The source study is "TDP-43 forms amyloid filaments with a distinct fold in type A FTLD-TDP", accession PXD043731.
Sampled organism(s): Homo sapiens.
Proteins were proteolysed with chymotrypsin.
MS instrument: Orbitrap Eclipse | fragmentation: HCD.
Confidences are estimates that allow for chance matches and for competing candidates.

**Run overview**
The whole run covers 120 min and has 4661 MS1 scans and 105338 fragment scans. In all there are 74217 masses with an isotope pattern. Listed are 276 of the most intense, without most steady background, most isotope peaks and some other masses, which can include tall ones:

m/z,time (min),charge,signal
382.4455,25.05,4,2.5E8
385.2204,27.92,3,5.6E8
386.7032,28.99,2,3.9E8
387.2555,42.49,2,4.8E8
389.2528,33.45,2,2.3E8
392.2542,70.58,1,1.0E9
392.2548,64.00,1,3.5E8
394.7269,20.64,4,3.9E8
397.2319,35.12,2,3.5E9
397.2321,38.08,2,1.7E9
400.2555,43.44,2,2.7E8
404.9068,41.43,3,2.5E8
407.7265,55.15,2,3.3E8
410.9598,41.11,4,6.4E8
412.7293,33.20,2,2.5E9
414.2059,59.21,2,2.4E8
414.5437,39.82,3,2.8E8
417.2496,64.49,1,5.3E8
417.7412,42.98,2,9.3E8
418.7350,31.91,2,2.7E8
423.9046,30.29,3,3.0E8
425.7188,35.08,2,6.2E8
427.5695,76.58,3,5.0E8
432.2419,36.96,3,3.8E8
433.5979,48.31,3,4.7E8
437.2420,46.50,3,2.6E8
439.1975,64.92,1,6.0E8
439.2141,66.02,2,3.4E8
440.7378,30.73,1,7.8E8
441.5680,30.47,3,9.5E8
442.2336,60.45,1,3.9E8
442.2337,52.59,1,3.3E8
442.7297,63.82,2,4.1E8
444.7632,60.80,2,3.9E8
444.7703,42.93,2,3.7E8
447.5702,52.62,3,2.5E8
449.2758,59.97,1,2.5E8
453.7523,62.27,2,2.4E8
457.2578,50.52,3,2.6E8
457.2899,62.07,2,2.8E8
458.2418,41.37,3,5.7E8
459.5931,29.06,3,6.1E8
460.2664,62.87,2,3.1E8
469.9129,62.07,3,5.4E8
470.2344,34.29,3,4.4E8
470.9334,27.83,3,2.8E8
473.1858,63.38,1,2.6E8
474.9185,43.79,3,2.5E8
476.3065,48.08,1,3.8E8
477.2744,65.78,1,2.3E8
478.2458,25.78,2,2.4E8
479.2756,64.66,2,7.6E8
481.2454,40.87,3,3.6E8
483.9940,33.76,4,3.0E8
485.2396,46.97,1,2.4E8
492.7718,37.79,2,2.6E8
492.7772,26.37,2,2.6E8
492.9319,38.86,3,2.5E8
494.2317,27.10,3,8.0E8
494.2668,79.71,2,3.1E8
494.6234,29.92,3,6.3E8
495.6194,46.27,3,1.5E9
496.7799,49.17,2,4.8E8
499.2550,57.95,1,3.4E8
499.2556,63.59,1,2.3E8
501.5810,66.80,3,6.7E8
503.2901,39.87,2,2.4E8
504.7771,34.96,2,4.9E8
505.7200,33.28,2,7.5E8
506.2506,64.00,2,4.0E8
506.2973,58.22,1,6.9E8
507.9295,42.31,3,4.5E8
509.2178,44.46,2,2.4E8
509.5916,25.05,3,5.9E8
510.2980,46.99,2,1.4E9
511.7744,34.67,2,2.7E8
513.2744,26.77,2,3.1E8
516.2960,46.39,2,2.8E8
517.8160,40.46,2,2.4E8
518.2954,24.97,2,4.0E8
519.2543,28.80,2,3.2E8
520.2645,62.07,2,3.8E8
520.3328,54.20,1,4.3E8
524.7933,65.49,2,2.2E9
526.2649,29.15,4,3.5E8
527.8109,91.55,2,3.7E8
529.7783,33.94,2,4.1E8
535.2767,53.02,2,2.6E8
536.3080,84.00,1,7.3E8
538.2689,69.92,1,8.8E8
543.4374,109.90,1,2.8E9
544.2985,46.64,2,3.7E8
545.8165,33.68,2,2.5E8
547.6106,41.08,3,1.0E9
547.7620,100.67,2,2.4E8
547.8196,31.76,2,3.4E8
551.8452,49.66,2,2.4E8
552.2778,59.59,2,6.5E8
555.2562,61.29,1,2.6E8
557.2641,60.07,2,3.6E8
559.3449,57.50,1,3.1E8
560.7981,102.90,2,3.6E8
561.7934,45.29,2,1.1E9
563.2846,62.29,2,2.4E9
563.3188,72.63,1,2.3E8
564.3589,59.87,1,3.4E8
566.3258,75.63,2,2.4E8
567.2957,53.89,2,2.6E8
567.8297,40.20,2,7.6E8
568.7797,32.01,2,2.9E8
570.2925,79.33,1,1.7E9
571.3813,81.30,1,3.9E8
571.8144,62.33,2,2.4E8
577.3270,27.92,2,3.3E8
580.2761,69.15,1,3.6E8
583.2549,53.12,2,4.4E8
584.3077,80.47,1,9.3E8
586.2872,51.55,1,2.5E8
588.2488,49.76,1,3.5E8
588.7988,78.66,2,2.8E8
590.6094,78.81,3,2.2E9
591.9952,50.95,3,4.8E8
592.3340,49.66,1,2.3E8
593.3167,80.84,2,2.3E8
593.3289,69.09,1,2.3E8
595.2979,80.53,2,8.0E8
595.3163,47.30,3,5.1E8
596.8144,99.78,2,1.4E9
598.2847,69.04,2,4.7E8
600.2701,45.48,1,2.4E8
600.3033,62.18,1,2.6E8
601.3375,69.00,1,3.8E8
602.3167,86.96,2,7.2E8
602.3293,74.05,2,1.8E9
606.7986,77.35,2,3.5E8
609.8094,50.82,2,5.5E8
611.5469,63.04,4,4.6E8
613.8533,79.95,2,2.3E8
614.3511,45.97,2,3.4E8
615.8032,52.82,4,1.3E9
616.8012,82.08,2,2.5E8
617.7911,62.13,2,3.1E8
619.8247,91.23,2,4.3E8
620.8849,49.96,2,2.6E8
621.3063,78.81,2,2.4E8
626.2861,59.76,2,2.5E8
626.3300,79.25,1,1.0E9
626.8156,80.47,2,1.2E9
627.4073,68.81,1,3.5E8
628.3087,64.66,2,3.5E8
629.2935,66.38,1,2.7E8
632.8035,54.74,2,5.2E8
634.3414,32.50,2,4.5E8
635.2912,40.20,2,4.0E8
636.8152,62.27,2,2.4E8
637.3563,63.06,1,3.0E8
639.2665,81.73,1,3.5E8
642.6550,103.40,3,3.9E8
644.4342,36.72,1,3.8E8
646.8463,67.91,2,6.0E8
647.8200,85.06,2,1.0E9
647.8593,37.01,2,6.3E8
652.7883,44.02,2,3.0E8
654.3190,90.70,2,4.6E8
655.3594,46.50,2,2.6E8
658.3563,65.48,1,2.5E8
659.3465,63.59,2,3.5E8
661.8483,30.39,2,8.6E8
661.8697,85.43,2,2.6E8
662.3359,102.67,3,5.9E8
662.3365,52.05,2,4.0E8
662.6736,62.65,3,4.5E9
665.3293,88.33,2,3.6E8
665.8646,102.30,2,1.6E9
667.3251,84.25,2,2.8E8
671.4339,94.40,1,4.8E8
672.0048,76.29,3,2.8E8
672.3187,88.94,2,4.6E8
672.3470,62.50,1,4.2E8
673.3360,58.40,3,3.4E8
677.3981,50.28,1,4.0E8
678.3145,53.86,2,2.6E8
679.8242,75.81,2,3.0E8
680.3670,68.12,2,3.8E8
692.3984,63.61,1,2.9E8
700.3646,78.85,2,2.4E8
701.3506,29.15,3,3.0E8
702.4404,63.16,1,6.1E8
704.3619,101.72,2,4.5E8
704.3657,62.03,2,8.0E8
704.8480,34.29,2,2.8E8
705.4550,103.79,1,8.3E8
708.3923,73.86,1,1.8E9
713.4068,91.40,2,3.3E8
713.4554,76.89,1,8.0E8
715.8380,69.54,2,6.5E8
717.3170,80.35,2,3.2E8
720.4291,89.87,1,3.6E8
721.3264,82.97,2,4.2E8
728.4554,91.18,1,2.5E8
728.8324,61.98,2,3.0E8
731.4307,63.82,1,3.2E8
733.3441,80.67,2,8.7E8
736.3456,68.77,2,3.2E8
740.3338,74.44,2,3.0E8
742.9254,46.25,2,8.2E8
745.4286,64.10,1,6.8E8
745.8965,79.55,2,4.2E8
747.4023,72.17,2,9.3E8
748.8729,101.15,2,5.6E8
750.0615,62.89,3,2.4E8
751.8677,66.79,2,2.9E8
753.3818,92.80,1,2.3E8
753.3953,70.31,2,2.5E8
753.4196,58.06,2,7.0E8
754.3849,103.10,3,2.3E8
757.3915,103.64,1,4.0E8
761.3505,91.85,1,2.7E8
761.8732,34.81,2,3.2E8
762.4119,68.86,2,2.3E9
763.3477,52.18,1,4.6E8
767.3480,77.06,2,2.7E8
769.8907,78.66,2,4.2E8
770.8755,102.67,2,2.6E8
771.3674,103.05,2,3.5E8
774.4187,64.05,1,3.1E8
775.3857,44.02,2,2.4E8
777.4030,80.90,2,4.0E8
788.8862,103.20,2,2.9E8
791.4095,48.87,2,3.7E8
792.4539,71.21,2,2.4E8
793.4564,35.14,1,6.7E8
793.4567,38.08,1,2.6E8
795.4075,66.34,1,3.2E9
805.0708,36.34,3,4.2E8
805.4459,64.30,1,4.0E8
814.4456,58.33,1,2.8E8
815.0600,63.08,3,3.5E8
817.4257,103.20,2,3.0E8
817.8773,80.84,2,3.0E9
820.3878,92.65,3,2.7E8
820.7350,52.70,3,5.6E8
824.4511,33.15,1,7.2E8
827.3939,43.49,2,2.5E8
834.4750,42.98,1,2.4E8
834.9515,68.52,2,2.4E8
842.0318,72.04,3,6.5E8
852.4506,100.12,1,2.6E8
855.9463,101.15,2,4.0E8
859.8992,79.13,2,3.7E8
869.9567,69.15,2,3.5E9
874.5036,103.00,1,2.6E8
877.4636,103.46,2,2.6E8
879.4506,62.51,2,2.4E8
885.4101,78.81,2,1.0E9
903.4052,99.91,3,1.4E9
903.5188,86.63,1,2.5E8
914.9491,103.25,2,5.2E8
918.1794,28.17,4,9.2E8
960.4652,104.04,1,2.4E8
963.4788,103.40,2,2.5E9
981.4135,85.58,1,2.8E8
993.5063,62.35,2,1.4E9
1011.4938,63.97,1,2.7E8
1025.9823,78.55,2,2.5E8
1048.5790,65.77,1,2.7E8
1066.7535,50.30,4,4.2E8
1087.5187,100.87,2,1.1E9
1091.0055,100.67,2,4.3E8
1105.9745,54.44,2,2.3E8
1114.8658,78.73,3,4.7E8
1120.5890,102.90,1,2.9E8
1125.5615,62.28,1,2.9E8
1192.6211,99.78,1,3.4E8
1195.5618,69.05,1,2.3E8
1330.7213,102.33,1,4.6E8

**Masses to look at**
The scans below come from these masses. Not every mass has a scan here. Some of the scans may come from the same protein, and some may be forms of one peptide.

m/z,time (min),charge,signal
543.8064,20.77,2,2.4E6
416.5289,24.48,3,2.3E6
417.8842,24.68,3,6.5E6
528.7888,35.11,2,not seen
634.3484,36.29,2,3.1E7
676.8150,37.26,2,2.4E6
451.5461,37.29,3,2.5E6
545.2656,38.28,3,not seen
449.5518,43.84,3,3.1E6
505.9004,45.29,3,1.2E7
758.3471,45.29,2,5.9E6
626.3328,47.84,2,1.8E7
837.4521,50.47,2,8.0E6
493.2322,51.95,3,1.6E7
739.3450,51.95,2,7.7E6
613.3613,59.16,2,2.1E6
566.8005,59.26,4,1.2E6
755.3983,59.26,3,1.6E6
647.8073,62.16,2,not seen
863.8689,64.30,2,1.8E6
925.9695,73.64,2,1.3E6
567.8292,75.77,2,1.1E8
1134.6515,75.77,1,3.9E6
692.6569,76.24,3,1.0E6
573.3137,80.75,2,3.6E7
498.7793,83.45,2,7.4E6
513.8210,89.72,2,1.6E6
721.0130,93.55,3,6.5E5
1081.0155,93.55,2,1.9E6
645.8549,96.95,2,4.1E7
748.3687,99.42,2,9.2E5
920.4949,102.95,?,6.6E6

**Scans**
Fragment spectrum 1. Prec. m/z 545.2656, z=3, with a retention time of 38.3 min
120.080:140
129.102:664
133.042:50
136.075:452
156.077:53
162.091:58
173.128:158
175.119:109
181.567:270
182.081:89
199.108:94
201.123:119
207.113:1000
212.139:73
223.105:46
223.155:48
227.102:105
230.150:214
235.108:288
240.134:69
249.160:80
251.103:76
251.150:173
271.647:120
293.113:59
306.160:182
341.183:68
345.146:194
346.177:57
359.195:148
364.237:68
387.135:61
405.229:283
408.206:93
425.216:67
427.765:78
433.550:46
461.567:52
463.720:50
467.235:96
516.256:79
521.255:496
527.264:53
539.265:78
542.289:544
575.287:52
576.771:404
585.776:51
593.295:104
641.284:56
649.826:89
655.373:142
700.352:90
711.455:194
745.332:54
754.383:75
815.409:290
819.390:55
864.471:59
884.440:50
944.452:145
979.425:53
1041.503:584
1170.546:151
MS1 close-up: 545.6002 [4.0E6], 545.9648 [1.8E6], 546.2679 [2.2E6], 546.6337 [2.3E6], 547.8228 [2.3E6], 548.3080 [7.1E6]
Fragment assignments:
175.119 → y1
306.160 → y2
405.229 → y3
542.289 → y4
271.647 → y4²⁺
655.373 → y5
815.409 → y6
408.206 → y6²⁺
944.452 → y7
1041.503 → y8
521.255 → y8²⁺
1170.546 → y9
585.776 → y9²⁺
649.826 → y10²⁺
433.550 → y10³⁺
700.352 → y11²⁺
467.235 → y11³⁺
516.256 → y12³⁺
235.108 → b2
593.295 → b5
819.390 → b7
979.425 → b8
463.720 → y7-H2O²⁺
576.771 → y9-H2O²⁺
575.287 → b5-H2O
207.113 → a2
539.265 → p-H2O³⁺
199.108 → int EP-CO
212.139 → int TK-H2O
223.155 → int IH-CO
227.102 → int EP
230.150 → int TK
251.150 → int IH
341.183 → int TKE-H2O
359.195 → int TKE
387.135 → int PEC(cam)
120.080 → imm F
133.042 → imm C(cam)
Assignment: SFTKEPEC(cam)IHVMR, 99%

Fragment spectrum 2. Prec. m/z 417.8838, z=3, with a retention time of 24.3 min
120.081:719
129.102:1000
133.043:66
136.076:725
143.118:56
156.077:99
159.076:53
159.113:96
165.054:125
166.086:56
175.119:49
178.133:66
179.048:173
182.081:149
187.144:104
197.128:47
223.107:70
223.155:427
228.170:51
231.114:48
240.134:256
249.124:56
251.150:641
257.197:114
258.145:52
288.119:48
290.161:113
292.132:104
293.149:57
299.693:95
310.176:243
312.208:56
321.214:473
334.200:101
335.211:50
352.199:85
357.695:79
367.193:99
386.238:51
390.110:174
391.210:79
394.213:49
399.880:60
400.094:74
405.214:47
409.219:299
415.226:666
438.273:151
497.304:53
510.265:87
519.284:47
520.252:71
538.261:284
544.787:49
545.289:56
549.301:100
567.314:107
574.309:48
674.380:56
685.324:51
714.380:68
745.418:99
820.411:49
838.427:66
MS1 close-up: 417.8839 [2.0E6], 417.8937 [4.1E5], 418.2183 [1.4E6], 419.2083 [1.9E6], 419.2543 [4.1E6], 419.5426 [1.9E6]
Fragment assignments:
182.081 → y1
310.176 → y2
438.273 → y3
567.314 → y4
714.380 → y5
357.695 → y5²⁺
251.150 → b2
352.199 → b3
409.219 → b4
538.261 → b5
685.324 → b6
293.149 → y2-NH3
549.301 → y4-H2O
391.210 → b4-H2O
520.252 → b5-H2O
223.155 → a2
510.265 → a5
159.076 → int TG
240.134 → int EK-H2O
257.197 → int KK
258.145 → int EK
288.119 → int TGE
386.238 → int EKK
405.214 → int FEK
120.081 → imm F
136.076 → imm Y
Assignment: HLTGEFEKKY, 99%

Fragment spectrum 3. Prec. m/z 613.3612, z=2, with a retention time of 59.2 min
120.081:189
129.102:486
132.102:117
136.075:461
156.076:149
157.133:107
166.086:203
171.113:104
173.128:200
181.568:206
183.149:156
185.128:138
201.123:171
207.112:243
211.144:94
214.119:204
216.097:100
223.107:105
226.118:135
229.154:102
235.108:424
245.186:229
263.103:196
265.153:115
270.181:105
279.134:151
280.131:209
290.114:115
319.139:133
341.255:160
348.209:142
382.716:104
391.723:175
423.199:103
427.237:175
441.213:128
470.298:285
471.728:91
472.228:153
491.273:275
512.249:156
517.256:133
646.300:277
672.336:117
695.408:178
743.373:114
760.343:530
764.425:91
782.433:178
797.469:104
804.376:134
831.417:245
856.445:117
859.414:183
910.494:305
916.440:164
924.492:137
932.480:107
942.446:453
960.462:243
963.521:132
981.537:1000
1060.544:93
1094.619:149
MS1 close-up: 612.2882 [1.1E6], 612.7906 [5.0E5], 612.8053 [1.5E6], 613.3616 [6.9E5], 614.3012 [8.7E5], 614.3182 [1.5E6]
Fragment assignments:
132.102 → y1
245.186 → y2
341.255 → b3
470.298 → b4
695.408 → b6
348.209 → b6²⁺
782.433 → b7
391.723 → b7²⁺
910.494 → b8
981.537 → b9
491.273 → b9²⁺
1094.619 → b10
764.425 → b7-H2O
382.716 → b7-H2O²⁺
963.521 → b9-H2O
512.249 → int PQSQA
Assignment: KLVEPQSQALL, 99%

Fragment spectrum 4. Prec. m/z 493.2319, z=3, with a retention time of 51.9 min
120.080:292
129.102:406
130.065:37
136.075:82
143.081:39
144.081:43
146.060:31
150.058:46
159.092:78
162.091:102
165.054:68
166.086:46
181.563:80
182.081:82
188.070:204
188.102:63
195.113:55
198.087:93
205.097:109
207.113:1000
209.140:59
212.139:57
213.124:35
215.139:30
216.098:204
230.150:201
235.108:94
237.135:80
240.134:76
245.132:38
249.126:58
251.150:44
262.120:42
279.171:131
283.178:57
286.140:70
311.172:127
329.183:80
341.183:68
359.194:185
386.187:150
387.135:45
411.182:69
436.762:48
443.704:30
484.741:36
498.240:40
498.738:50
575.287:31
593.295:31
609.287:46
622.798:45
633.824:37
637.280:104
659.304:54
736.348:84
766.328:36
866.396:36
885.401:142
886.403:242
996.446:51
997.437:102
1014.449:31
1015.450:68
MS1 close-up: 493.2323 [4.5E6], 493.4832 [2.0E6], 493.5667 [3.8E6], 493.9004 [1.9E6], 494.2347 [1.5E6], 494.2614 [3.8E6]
Relative to scan 1, this peptide measures about 156.10 Da lighter. Recurring here: scan 1's b2 and b5. Shifted by that mass: scan 1's y2 to 150.058 (y1 here), y3 to 249.126 (y2 here), y4 to 386.187 (y3 here), y6 to 659.304 (y5 here), y8 to 885.401 (y7 here).
Fragment assignments:
150.058 → y1
249.126 → y2
386.187 → y3
659.304 → y5
885.401 → y7
1014.449 → y8
235.108 → b2
593.295 → b5
996.446 → y8-H2O
575.287 → b5-H2O
207.113 → a2
341.183 → int TKE-H2O
359.194 → int TKE
387.135 → int PEC(cam)
411.182 → int C(cam)IH
637.280 → int PEC(cam)IH
736.348 → int PEC(cam)IHV
120.080 → imm F
Assignment: SFTKEPEC(cam)IHVM, 98%

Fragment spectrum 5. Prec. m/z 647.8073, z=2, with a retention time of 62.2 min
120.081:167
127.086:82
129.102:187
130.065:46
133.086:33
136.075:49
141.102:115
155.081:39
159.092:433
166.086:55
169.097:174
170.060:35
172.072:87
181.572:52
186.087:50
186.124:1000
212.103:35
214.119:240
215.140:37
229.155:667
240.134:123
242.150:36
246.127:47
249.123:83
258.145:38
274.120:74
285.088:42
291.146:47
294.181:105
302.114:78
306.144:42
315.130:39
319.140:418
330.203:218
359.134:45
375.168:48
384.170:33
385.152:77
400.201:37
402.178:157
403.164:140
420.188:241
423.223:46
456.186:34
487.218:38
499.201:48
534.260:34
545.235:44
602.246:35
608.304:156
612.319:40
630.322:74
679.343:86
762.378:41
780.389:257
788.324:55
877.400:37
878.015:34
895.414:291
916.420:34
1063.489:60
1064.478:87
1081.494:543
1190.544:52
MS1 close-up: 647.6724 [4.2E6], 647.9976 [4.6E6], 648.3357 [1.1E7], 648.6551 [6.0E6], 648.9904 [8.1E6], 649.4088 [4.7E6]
Fragment assignments:
166.086 → y1
294.181 → y2
423.223 → y3
608.304 → y5
679.343 → y6
780.389 → y7
895.414 → y8
1081.494 → y9
214.119 → b2
400.201 → b3
534.260 → y4-NH3
762.378 → y7-H2O
877.400 → y8-H2O
1063.489 → y9-H2O
1064.478 → y9-NH3
186.124 → a2
186.087 → int GQ
240.134 → int EK-H2O
258.145 → int EK
274.120 → int WD-CO
302.114 → int WD
315.130 → int GQE
385.152 → int WDT-H2O
403.164 → int WDT
120.081 → imm F
159.092 → imm W
Assignment: NVWDTAGQEKF, 99%

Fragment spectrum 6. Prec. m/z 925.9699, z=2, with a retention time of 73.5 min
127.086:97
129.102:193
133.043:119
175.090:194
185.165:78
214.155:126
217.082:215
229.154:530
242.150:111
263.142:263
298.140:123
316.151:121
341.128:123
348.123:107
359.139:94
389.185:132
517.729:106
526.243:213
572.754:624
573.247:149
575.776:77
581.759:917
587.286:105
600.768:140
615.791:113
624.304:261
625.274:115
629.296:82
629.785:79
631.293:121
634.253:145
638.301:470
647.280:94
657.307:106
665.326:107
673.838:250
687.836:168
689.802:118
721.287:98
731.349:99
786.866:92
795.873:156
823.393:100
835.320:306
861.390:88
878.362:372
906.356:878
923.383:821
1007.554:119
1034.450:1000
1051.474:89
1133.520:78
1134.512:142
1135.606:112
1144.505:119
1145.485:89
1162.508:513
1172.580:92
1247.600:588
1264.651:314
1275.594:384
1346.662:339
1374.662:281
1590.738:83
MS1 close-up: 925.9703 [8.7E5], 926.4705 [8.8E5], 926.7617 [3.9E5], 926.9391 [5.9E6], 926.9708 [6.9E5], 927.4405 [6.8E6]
Fragment assignments:
229.154 → y2
389.185 → y3
587.286 → y5
1007.554 → b9
1135.606 → b10
1264.651 → b11
133.043 → imm C(cam)
Assignment: LLVLHSQTDQEPTC(cam)PL, 90%

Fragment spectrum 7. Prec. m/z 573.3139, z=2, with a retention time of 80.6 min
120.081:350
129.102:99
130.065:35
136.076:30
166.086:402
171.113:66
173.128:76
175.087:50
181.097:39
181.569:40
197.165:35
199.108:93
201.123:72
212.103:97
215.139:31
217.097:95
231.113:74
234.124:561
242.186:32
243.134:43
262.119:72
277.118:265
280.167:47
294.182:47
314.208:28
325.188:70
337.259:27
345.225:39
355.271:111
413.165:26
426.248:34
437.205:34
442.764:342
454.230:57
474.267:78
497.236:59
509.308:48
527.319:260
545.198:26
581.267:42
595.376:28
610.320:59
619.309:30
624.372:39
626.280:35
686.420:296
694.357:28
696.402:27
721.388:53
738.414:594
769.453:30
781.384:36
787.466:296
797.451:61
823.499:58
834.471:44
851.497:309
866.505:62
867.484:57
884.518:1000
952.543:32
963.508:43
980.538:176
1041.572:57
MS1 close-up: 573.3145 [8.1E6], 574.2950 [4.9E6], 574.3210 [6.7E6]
Fragment assignments:
166.086 → y1
619.309 → y5
242.186 → b2
355.271 → b3
527.319 → b5
624.372 → b6
738.414 → b7
851.497 → b8
426.248 → b8²⁺
980.538 → b9
277.118 → y2-H2O
337.259 → b3-H2O
509.308 → b5-H2O
721.388 → b7-NH3
834.471 → b8-NH3
963.508 → b9-NH3
823.499 → a8
952.543 → a9
325.188 → int PNL
454.230 → int PNLE
120.081 → imm F
Assignment: KLIGDPNLEF, 99%

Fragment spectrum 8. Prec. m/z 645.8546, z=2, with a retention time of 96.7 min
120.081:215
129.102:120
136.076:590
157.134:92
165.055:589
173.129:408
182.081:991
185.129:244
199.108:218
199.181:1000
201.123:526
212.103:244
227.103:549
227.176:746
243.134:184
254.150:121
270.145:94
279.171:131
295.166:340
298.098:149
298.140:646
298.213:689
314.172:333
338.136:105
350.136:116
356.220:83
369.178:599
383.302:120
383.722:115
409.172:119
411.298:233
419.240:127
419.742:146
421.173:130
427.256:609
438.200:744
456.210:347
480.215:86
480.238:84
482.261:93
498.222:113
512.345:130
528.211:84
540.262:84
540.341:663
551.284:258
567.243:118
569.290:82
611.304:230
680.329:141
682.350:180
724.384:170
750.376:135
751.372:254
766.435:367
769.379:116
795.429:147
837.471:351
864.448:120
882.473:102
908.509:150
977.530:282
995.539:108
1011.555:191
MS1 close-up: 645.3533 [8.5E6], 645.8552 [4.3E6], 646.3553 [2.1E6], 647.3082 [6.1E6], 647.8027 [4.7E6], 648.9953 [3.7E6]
Fragment assignments:
182.081 → y1
295.166 → y2
227.176 → b2
298.213 → b3
411.298 → b4
540.341 → b5
766.435 → b7
837.471 → b8
908.509 → b9
995.539 → b10
977.530 → b10-H2O
199.181 → a2
383.302 → a4
512.345 → a5
298.140 → int PEA
314.172 → int ALE
369.178 → int PEAA
427.256 → int IALE
456.210 → int PEAAS
569.290 → int PEAASI
136.076 → imm Y
Assignment: IIALEPEAASIY as its M+1 isotope, 99%

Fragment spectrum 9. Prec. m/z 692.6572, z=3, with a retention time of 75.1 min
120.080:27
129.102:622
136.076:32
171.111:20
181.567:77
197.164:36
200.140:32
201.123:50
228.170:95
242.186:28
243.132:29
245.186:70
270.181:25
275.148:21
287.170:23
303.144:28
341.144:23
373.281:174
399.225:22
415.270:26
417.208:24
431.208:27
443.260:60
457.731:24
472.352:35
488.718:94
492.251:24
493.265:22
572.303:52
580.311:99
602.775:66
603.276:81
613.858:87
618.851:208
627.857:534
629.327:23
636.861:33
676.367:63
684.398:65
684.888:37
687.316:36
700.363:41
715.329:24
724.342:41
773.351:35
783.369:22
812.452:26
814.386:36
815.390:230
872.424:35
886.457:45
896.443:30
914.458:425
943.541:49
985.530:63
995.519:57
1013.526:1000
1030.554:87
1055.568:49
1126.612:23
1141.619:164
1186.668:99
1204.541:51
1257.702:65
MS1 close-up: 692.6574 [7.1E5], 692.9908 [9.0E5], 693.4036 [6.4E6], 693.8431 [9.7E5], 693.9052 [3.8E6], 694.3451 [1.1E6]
Fragment assignments:
872.424 → y7
724.342 → b6
431.208 → b7²⁺
488.718 → b8²⁺
1204.541 → b10
602.775 → b10²⁺
120.080 → imm F
136.076 → imm Y
603.276 → b10²⁺ isotope
Assignment: AARDFYHDLDPNEAKQW, 90%

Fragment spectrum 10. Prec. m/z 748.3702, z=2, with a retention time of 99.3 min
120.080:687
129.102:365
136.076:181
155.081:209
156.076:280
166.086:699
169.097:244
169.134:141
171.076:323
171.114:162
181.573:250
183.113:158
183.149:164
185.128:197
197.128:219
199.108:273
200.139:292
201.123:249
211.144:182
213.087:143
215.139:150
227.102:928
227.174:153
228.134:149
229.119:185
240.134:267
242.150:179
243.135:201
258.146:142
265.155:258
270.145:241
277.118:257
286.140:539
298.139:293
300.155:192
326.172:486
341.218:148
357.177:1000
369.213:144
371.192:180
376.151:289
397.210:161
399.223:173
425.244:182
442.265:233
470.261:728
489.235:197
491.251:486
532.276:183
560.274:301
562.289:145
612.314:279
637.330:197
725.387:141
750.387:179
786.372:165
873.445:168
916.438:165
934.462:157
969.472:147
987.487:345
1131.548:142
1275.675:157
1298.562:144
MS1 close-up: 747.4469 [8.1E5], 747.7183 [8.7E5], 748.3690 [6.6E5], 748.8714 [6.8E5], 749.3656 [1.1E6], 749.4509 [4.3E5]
Fragment assignments:
166.086 → y1
265.155 → y2
491.251 → y4
562.289 → y5
934.462 → b9
171.076 → b2-H2O
270.145 → b3-H2O
916.438 → b9-H2O
987.487 → b10-H2O
240.134 → int TVG-H2O
258.146 → int TVG
298.139 → int APE
326.172 → int PEV
376.151 → int PDY
397.210 → int APEV
489.235 → int PDYI
560.274 → int PDYIA
120.080 → imm F
136.076 → imm Y
Assignment: STVGTPDYIAPEVF, 90%

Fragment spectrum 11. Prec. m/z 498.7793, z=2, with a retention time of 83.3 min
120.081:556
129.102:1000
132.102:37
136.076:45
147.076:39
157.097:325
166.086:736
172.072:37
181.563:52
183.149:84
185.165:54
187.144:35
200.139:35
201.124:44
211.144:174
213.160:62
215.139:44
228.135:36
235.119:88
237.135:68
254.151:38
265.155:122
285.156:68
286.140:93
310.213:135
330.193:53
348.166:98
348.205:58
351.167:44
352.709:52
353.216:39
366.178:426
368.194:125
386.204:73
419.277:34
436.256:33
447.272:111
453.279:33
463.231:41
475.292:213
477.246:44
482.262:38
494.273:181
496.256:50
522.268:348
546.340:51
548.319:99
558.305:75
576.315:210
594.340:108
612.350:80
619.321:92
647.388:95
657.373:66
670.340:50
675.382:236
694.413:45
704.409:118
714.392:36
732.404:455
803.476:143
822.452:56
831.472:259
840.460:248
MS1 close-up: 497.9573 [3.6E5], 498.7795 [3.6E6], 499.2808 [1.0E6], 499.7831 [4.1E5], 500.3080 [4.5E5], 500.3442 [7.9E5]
Fragment assignments:
166.086 → y1
265.155 → y2
475.292 → y4
612.350 → y5
840.460 → y7
157.097 → b2
286.140 → b3
522.268 → b5
619.321 → b6
732.404 → b7
831.472 → b8
822.452 → y7-H2O
714.392 → b7-H2O
129.102 → a2
494.273 → a5
704.409 → a7
803.476 → a8
183.149 → int PL-CO
185.165 → int LV-CO
211.144 → int PL
213.160 → int LV
235.119 → int HP
237.135 → int VH
310.213 → int PLV
348.166 → int EVH-H2O
348.205 → int HPL
366.178 → int EVH
447.272 → int VHPL
463.231 → int EVHP
120.081 → imm F
Assignment: GVEVHPLVF, 99%

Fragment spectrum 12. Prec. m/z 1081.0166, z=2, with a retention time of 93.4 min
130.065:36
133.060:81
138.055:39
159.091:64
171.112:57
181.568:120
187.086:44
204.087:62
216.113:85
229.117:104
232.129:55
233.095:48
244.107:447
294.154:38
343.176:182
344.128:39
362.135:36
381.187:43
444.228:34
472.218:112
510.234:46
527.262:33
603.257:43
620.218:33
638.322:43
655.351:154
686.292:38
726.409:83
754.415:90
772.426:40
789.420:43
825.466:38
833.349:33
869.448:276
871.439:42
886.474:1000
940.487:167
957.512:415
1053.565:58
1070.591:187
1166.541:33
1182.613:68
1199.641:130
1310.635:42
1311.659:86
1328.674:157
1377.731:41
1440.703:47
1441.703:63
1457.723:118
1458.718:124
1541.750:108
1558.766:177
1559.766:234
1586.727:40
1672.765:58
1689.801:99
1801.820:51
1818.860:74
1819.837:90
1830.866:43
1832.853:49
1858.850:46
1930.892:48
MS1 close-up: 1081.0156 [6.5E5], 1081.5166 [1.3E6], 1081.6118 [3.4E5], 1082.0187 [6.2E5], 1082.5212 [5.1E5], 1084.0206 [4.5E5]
Fragment assignments:
133.060 → y1
232.129 → y2
789.420 → y8
886.474 → y9
957.512 → y10
1070.591 → y11
1199.641 → y12
1328.674 → y13
1457.723 → y14
1558.766 → y15
1689.801 → y16
1818.860 → y17
244.107 → b2
343.176 → b3
472.218 → b4
603.257 → b5
833.349 → b7
1672.765 → b15
1858.850 → b17
869.448 → y9-NH3
940.487 → y10-NH3
1053.565 → y11-NH3
1182.613 → y12-NH3
1311.659 → y13-NH3
1440.703 → y14-NH3
1541.750 → y15-NH3
1801.820 → y17-NH3
686.292 → b6-H2O
216.113 → a2
1830.866 → a17
171.112 → int VA
229.117 → int VE
233.095 → int MT
344.128 → int EMT-H2O
362.135 → int EMT
159.091 → imm W
1441.703 → y14-NH3 isotope
1458.718 → y14 isotope
1559.766 → y15 isotope
Assignment: GWVEMTEEELAPGRSSVAVN, 99%

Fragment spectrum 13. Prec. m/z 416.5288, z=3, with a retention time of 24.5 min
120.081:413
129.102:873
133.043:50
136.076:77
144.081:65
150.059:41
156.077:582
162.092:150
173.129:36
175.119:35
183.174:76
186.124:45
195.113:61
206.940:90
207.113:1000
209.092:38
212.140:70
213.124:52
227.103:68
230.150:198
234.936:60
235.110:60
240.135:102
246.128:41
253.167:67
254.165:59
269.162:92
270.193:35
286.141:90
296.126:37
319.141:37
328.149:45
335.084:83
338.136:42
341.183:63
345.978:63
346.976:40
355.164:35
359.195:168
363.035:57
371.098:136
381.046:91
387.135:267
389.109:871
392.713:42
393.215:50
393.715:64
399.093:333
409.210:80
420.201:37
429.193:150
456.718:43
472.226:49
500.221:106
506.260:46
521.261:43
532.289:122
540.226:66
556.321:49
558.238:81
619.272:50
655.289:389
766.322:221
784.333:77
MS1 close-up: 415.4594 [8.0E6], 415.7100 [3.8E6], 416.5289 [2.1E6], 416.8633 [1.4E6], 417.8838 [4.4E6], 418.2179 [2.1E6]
Against scan 4, the neutral mass is about 230.11 Da lighter. The peaks in common include scan 4's b2. Shifted by that mass: scan 4's y3 to 156.077 (y1 here), y5 to 429.193 (y3 here), y7 to 655.289 (y5 here), y8 to 784.333 (y6 here).
Fragment assignments:
156.077 → y1
269.162 → y2
429.193 → y3
558.238 → y4
655.289 → y5
328.149 → y5²⁺
784.333 → y6
456.718 → y7²⁺
235.110 → b2
540.226 → y4-H2O
319.141 → y5-H2O²⁺
766.322 → y6-H2O
207.113 → a2
341.183 → int TKE-H2O
359.195 → int TKE
387.135 → int PEC(cam)
500.221 → int PEC(cam)I
506.260 → int FTKE
120.081 → imm F
133.043 → imm C(cam)
Assignment: SFTKEPEC(cam)IH, 99%

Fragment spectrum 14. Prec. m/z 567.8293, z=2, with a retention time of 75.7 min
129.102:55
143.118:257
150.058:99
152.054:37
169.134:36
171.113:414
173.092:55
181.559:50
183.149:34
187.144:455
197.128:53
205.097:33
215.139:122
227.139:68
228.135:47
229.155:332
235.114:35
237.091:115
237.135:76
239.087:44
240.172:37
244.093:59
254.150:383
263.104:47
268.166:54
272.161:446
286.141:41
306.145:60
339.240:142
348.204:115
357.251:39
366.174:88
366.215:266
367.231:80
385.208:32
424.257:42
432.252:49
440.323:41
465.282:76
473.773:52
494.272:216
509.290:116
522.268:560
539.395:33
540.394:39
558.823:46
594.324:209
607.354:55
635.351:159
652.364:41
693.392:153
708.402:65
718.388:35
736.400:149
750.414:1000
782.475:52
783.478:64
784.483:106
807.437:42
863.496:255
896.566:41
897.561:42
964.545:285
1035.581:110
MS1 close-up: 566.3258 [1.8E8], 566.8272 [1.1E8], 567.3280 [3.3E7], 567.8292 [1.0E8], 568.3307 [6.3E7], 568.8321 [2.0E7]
Fragment assignments:
229.155 → y2
366.215 → y3
465.282 → y4
594.324 → y5
693.392 → y6
750.414 → y7
863.496 → y8
432.252 → y8²⁺
964.545 → y9
1035.581 → y10
171.113 → b2
272.161 → b3
348.204 → y3-H2O
473.773 → y9-H2O²⁺
509.290 → y10-H2O²⁺
254.150 → b3-H2O
367.231 → b4-H2O
424.257 → b5-H2O
652.364 → b7-H2O
143.118 → a2
558.823 → p-H2O²⁺
173.092 → int AT
187.144 → int TL-CO
197.128 → int TL-H2O
215.139 → int TL
237.135 → int VH
286.141 → int GVE
366.174 → int EVH
385.208 → int GVEV
Assignment: VATLGVEVHPL, 99%

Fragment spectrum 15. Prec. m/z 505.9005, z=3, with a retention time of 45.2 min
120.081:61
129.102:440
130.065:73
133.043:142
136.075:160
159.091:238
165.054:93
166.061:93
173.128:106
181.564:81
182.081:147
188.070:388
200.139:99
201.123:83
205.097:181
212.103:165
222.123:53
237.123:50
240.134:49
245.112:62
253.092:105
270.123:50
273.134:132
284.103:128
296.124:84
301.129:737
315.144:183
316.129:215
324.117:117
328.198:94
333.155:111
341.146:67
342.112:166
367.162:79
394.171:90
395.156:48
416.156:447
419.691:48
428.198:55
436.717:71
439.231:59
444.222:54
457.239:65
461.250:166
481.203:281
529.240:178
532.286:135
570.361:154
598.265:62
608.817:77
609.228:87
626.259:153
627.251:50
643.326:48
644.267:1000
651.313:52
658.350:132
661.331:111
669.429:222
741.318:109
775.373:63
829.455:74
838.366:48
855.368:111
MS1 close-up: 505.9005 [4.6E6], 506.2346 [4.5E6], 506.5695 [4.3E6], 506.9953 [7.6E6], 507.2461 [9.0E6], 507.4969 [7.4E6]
Fragment assignments:
205.097 → y1
333.155 → y2
461.250 → y3
532.286 → y4
661.331 → y5
775.373 → y6
436.717 → y7²⁺
301.129 → b2
416.156 → b3
529.240 → b4
644.267 → b5
741.318 → b6
855.368 → b7
315.144 → y2-H2O
316.129 → y2-NH3
444.222 → y3-NH3
428.198 → y7-NH3²⁺
626.259 → b5-H2O
273.134 → a2
200.139 → int AK
212.103 → int PN
253.092 → int HD
328.198 → int AKQ
341.146 → int PNE
457.239 → int EAKQ
481.203 → int HDLD
136.075 → imm Y
159.091 → imm W
Assignment: YHDLDPNEAKQW, 99%

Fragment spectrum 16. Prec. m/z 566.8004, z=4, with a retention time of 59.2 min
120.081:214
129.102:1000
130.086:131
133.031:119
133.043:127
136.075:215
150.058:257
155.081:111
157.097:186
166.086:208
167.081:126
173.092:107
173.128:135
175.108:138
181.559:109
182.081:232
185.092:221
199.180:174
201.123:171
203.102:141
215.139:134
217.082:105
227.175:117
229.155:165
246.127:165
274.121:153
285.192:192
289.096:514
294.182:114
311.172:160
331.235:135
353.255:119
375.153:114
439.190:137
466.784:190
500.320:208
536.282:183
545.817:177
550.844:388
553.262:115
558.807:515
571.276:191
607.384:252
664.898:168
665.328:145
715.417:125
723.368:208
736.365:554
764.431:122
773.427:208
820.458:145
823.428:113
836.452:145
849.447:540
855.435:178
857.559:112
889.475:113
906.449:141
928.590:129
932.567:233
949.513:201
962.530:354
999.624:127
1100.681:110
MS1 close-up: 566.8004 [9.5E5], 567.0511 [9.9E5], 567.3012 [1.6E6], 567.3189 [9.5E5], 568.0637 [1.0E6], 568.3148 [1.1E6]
Fragment assignments:
331.235 → y3
857.559 → y8
928.590 → y9
999.624 → y10
500.320 → y10²⁺
1100.681 → y11
550.844 → y11²⁺
607.384 → y12²⁺
664.898 → y13²⁺
715.417 → y14²⁺
203.102 → b2
375.153 → b4
764.431 → y15-NH3²⁺
185.092 → b2-H2O
571.276 → b6-H2O
175.108 → a2
Assignment: TTGDLTMDTDLTAANGKKVKAL, 90%

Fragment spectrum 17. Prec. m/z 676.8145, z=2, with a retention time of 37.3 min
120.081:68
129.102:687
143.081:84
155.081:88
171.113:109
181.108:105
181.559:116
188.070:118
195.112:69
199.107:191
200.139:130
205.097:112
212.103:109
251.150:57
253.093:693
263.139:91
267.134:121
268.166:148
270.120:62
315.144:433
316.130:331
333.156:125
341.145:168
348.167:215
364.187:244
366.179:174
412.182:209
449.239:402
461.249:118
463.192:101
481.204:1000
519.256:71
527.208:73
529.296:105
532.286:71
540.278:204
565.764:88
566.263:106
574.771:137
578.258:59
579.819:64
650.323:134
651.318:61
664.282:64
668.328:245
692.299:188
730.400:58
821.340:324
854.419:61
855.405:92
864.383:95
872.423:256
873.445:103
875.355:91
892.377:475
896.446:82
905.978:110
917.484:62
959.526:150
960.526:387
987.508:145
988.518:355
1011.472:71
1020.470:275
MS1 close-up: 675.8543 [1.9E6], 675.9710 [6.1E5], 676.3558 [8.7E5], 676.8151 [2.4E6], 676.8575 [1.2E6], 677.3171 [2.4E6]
Compared with scan 15, this peptide measures about 163.07 Da lighter. The peaks in common include that scan's y1, y2, y3 and y4. Moved by the same mass: scan 15's b3 to 253.093 (b2 here), b4 to 366.179 (b3 here), b5 to 481.204 (b4 here), b6 to 578.258 (b5 here), b7 to 692.299 (b6 here).
Fragment assignments:
205.097 → y1
333.156 → y2
461.249 → y3
532.286 → y4
872.423 → y7
253.093 → b2
366.179 → b3
481.204 → b4
578.258 → b5
692.299 → b6
821.340 → b7
892.377 → b8
1020.470 → b9
574.771 → b10²⁺
315.144 → y2-H2O
316.130 → y2-NH3
854.419 → y7-H2O
855.405 → y7-NH3
348.167 → b3-H2O
463.192 → b4-H2O
875.355 → b8-NH3
565.764 → b10-H2O²⁺
566.263 → b10-NH3²⁺
864.383 → a8
200.139 → int AK
212.103 → int PN
341.145 → int PNE
412.182 → int PNEA
540.278 → int PNEAK
Assignment: HDLDPNEAKQW, 99%

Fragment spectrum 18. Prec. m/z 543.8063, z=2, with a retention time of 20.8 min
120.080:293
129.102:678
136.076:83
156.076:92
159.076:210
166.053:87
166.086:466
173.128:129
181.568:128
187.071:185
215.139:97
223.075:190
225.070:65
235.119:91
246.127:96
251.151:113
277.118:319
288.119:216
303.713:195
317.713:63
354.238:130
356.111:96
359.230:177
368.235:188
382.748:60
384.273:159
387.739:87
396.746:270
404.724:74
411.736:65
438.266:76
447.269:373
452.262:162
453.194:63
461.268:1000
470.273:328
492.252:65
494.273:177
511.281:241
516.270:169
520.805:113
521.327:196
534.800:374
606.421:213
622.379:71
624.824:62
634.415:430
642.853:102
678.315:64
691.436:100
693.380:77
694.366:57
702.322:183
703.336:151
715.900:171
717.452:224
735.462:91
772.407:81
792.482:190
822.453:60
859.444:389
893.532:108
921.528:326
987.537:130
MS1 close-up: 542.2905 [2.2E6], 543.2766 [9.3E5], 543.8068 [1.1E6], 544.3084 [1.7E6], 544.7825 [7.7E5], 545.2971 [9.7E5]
Fragment assignments:
166.086 → y1
453.194 → y4
703.336 → y6
859.444 → y7
987.537 → y8
494.273 → y8²⁺
384.273 → b3
521.327 → b4
634.415 → b5
317.713 → b5²⁺
735.462 → b6
368.235 → b6²⁺
792.482 → b7
396.746 → b7²⁺
921.528 → b8
461.268 → b8²⁺
277.118 → y2-H2O
717.452 → b6-H2O
359.230 → b6-H2O²⁺
387.739 → b7-H2O²⁺
452.262 → b8-H2O²⁺
606.421 → a5
893.532 → a8
534.800 → p-H2O²⁺
159.076 → int TG
187.071 → int GE
215.139 → int LT
251.151 → int HL
288.119 → int TGE
120.080 → imm F
Assignment: VKRHLTGEF, 99%

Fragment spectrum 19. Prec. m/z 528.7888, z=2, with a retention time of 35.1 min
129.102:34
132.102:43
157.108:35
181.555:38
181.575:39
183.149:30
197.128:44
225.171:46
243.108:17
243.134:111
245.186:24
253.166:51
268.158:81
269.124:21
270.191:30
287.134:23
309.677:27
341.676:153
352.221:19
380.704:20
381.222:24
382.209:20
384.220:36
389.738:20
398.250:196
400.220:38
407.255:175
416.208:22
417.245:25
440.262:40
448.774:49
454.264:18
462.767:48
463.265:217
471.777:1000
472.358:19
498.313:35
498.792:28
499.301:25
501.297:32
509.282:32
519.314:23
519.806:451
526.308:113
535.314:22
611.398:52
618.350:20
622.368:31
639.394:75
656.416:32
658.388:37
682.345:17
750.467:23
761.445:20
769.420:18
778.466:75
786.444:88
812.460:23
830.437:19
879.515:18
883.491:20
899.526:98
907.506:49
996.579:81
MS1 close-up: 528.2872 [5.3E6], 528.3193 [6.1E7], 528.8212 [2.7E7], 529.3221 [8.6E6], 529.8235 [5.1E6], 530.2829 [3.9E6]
Fragment assignments:
132.102 → y1
270.191 → b2
407.255 → b3
535.314 → b4
268.158 → b4²⁺
682.345 → b5
341.676 → b5²⁺
243.134 → y2-H2O
253.166 → b2-NH3
618.350 → b5-CH4SO
Assignment: RLHQM(ox)IEL as its M+1 isotope, 99%

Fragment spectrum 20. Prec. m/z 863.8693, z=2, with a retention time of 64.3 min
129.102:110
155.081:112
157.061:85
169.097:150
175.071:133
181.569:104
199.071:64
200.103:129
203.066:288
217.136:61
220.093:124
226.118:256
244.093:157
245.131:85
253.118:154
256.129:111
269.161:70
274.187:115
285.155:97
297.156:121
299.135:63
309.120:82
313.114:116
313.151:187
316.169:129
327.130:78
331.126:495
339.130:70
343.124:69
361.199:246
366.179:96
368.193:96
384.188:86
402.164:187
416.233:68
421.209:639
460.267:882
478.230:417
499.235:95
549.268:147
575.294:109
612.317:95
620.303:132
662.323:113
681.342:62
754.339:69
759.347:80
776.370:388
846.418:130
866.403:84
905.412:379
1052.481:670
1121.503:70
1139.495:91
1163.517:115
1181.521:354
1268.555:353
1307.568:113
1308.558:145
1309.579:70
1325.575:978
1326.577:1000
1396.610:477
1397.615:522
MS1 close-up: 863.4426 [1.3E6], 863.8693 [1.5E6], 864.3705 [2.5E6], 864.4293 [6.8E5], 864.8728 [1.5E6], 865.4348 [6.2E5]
Fragment assignments:
361.199 → y2
460.267 → y3
575.294 → y4
662.323 → y5
776.370 → y6
905.412 → y7
1052.481 → y8
1181.521 → y9
1268.555 → y10
1325.575 → y11
1396.610 → y12
203.066 → b2
331.126 → b3
402.164 → b4
759.347 → y6-NH3
1163.517 → y9-H2O
1307.568 → y11-H2O
1308.558 → y11-NH3
313.114 → b3-H2O
175.071 → a2
200.103 → int QA
244.093 → int DQ
1326.577 → y11 isotope
1397.615 → y12 isotope
Assignment: SDQAGSEFENSDVRW, 99%

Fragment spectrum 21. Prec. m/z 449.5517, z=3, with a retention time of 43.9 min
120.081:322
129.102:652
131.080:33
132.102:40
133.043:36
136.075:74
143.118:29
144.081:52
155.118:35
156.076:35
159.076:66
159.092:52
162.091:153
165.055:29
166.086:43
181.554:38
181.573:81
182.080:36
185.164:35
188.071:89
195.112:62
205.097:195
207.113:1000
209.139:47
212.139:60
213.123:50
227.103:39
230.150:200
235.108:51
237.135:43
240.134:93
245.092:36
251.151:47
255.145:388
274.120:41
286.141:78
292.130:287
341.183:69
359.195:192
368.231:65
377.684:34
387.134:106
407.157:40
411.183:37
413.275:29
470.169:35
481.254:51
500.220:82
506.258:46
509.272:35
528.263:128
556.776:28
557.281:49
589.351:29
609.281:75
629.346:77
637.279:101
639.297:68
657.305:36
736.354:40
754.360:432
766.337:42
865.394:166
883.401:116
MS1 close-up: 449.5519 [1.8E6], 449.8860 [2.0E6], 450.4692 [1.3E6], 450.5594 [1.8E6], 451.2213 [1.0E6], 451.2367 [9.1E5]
Compared with scan 13, the neutral mass is about 99.07 Da heavier. The peaks in common include scan 13's b2. Shifted by that mass: that scan's y1 to 255.145 (y2 here), y2 to 368.231 (y3 here), y3 to 528.263 (y4 here), y4 to 657.305 (y5 here), y5 to 754.360 (y6 here).
Fragment assignments:
255.145 → y2
368.231 → y3
528.263 → y4
657.305 → y5
754.360 → y6
377.684 → y6²⁺
883.401 → y7
506.258 → y8²⁺
556.776 → y9²⁺
235.108 → b2
237.135 → y2-H2O
639.297 → y5-H2O
736.354 → y6-H2O
865.394 → y7-H2O
207.113 → a2
212.139 → int TK-H2O
227.103 → int EP
230.150 → int TK
251.151 → int IH
341.183 → int TKE-H2O
359.195 → int TKE
387.134 → int PEC(cam)
411.183 → int C(cam)IH
500.220 → int PEC(cam)I
637.279 → int PEC(cam)IH
120.081 → imm F
133.043 → imm C(cam)
Assignment: SFTKEPEC(cam)IHV, 99%

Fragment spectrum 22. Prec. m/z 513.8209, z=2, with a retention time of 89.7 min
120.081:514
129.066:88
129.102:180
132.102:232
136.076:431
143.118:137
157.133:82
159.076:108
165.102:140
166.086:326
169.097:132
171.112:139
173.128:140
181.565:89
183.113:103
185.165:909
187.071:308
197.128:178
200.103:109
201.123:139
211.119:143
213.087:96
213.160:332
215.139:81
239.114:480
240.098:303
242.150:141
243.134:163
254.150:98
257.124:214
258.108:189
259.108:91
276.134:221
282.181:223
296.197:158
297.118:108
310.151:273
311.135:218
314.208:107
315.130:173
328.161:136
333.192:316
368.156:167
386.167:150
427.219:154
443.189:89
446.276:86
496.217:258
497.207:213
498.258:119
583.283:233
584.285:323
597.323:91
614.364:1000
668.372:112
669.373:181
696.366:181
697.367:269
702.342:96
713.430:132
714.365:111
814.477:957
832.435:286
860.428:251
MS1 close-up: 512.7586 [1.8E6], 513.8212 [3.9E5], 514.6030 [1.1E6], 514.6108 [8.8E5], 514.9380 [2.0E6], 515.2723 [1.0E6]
Fragment assignments:
333.192 → y2
446.276 → y3
614.364 → y5
713.430 → y6
814.477 → y7
213.160 → b2
314.208 → b3
129.102 → y1-H2O
296.197 → b3-H2O
185.165 → a2
282.181 → int PAI
Assignment: VITVPAIWK, 75%; or VLTVPAIWK, 20%
Mass alone cannot separate the I and L versions.

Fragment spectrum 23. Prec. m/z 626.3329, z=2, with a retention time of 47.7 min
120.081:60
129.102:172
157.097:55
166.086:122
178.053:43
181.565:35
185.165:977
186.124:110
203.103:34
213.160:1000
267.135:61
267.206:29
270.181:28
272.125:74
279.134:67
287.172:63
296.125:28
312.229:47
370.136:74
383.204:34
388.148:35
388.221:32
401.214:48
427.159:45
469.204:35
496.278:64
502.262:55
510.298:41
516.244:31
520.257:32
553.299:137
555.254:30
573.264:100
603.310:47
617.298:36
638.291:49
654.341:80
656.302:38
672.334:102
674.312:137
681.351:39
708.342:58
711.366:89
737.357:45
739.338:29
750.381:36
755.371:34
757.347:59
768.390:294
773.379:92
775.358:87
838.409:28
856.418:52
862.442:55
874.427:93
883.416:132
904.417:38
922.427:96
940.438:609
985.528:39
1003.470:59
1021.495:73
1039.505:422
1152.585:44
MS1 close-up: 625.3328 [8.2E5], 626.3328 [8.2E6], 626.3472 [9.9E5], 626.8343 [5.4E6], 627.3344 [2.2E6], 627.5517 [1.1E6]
Fragment assignments:
166.086 → y1
267.135 → y2
496.278 → y4
553.299 → y5
654.341 → y6
711.366 → y7
768.390 → y8
883.416 → y9
940.438 → y10
1039.505 → y11
520.257 → y11²⁺
1152.585 → y12
213.160 → b2
312.229 → b3
985.528 → b11
750.381 → y8-H2O
922.427 → y10-H2O
1021.495 → y11-H2O
681.351 → b8-H2O
185.165 → a2
129.102 → int VG-CO
157.097 → int VG
186.124 → int GK
203.103 → int TT
270.181 → int LVG
272.125 → int VGD
287.172 → int TGK
388.221 → int TGKT
120.081 → imm F
Assignment: VLVGDGGTGKTTF, 99%

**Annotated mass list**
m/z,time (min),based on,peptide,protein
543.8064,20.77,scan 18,VKRHLTGEF,RAN
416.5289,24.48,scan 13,SFTKEPEC(cam)IH,HSPA12A
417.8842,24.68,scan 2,HLTGEFEKKY,RAN
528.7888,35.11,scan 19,RLHQM(ox)IEL as its M+1 isotope,HSPA12A
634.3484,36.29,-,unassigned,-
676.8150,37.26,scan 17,HDLDPNEAKQW,HSPA12A
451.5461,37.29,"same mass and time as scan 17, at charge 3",HDLDPNEAKQW,HSPA12A
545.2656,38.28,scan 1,SFTKEPEC(cam)IHVMR,HSPA12A
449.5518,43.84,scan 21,SFTKEPEC(cam)IHV,HSPA12A
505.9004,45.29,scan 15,YHDLDPNEAKQW,HSPA12A
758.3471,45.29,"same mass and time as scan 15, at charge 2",YHDLDPNEAKQW,HSPA12A
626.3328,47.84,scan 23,VLVGDGGTGKTTF,RAN
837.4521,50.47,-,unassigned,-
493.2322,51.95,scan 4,SFTKEPEC(cam)IHVM,HSPA12A
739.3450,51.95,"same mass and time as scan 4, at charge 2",SFTKEPEC(cam)IHVM,HSPA12A
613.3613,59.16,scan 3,KLVEPQSQALL,APBB1
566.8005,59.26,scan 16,TTGDLTMDTDLTAANGKKVKAL,HSPA12A
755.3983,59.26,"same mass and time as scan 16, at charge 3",TTGDLTMDTDLTAANGKKVKAL,HSPA12A
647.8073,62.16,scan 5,NVWDTAGQEKF,RAN
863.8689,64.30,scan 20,SDQAGSEFENSDVRW,HSPA12A
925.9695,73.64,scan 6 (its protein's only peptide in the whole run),LLVLHSQTDQEPTC(cam)PL,COL4A4 (rests on one peptide)
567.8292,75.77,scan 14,VATLGVEVHPL,RAN
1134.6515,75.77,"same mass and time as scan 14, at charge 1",VATLGVEVHPL,RAN
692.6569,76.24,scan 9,AARDFYHDLDPNEAKQW,HSPA12A
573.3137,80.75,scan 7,KLIGDPNLEF,RAN
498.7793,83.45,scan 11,GVEVHPLVF,RAN
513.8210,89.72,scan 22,VITVPAIWK (I or L uncertain),HSPA12A (or a close relative)
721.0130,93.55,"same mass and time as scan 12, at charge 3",GWVEMTEEELAPGRSSVAVN,APBB1
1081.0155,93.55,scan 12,GWVEMTEEELAPGRSSVAVN,APBB1
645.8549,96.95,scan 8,IIALEPEAASIY as its M+1 isotope,HSPA12A
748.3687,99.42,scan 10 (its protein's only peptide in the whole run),STVGTPDYIAPEVF,STK38 (or a close relative) (rests on one peptide)
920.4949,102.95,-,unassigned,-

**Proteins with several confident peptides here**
- Scans 1, 4, 8, 9, 13, 15, 16, 17, 19, 20, 21 and 22: 12 peptides of Heat shock 70 kDa protein 12A (HSPA12A, O43301). These scans cover residues 73-85, 117-133, 145-166, 185-208, 234-245 and 250-257 of its 675 residues. 1 of the peptides could also come from a close relative.
- Scans 2, 5, 7, 11, 14, 18 and 23: 7 peptides of GTP-binding nuclear protein Ran (RAN, P62826). These scans cover residues 14-52, 62-72 and 167-176 of its 216 residues.
- Scans 3 and 12: 2 peptides of Amyloid beta precursor protein binding family B member 1 (APBB1, O00213). These scans cover residues 376-395 and 432-442 of its 710 residues.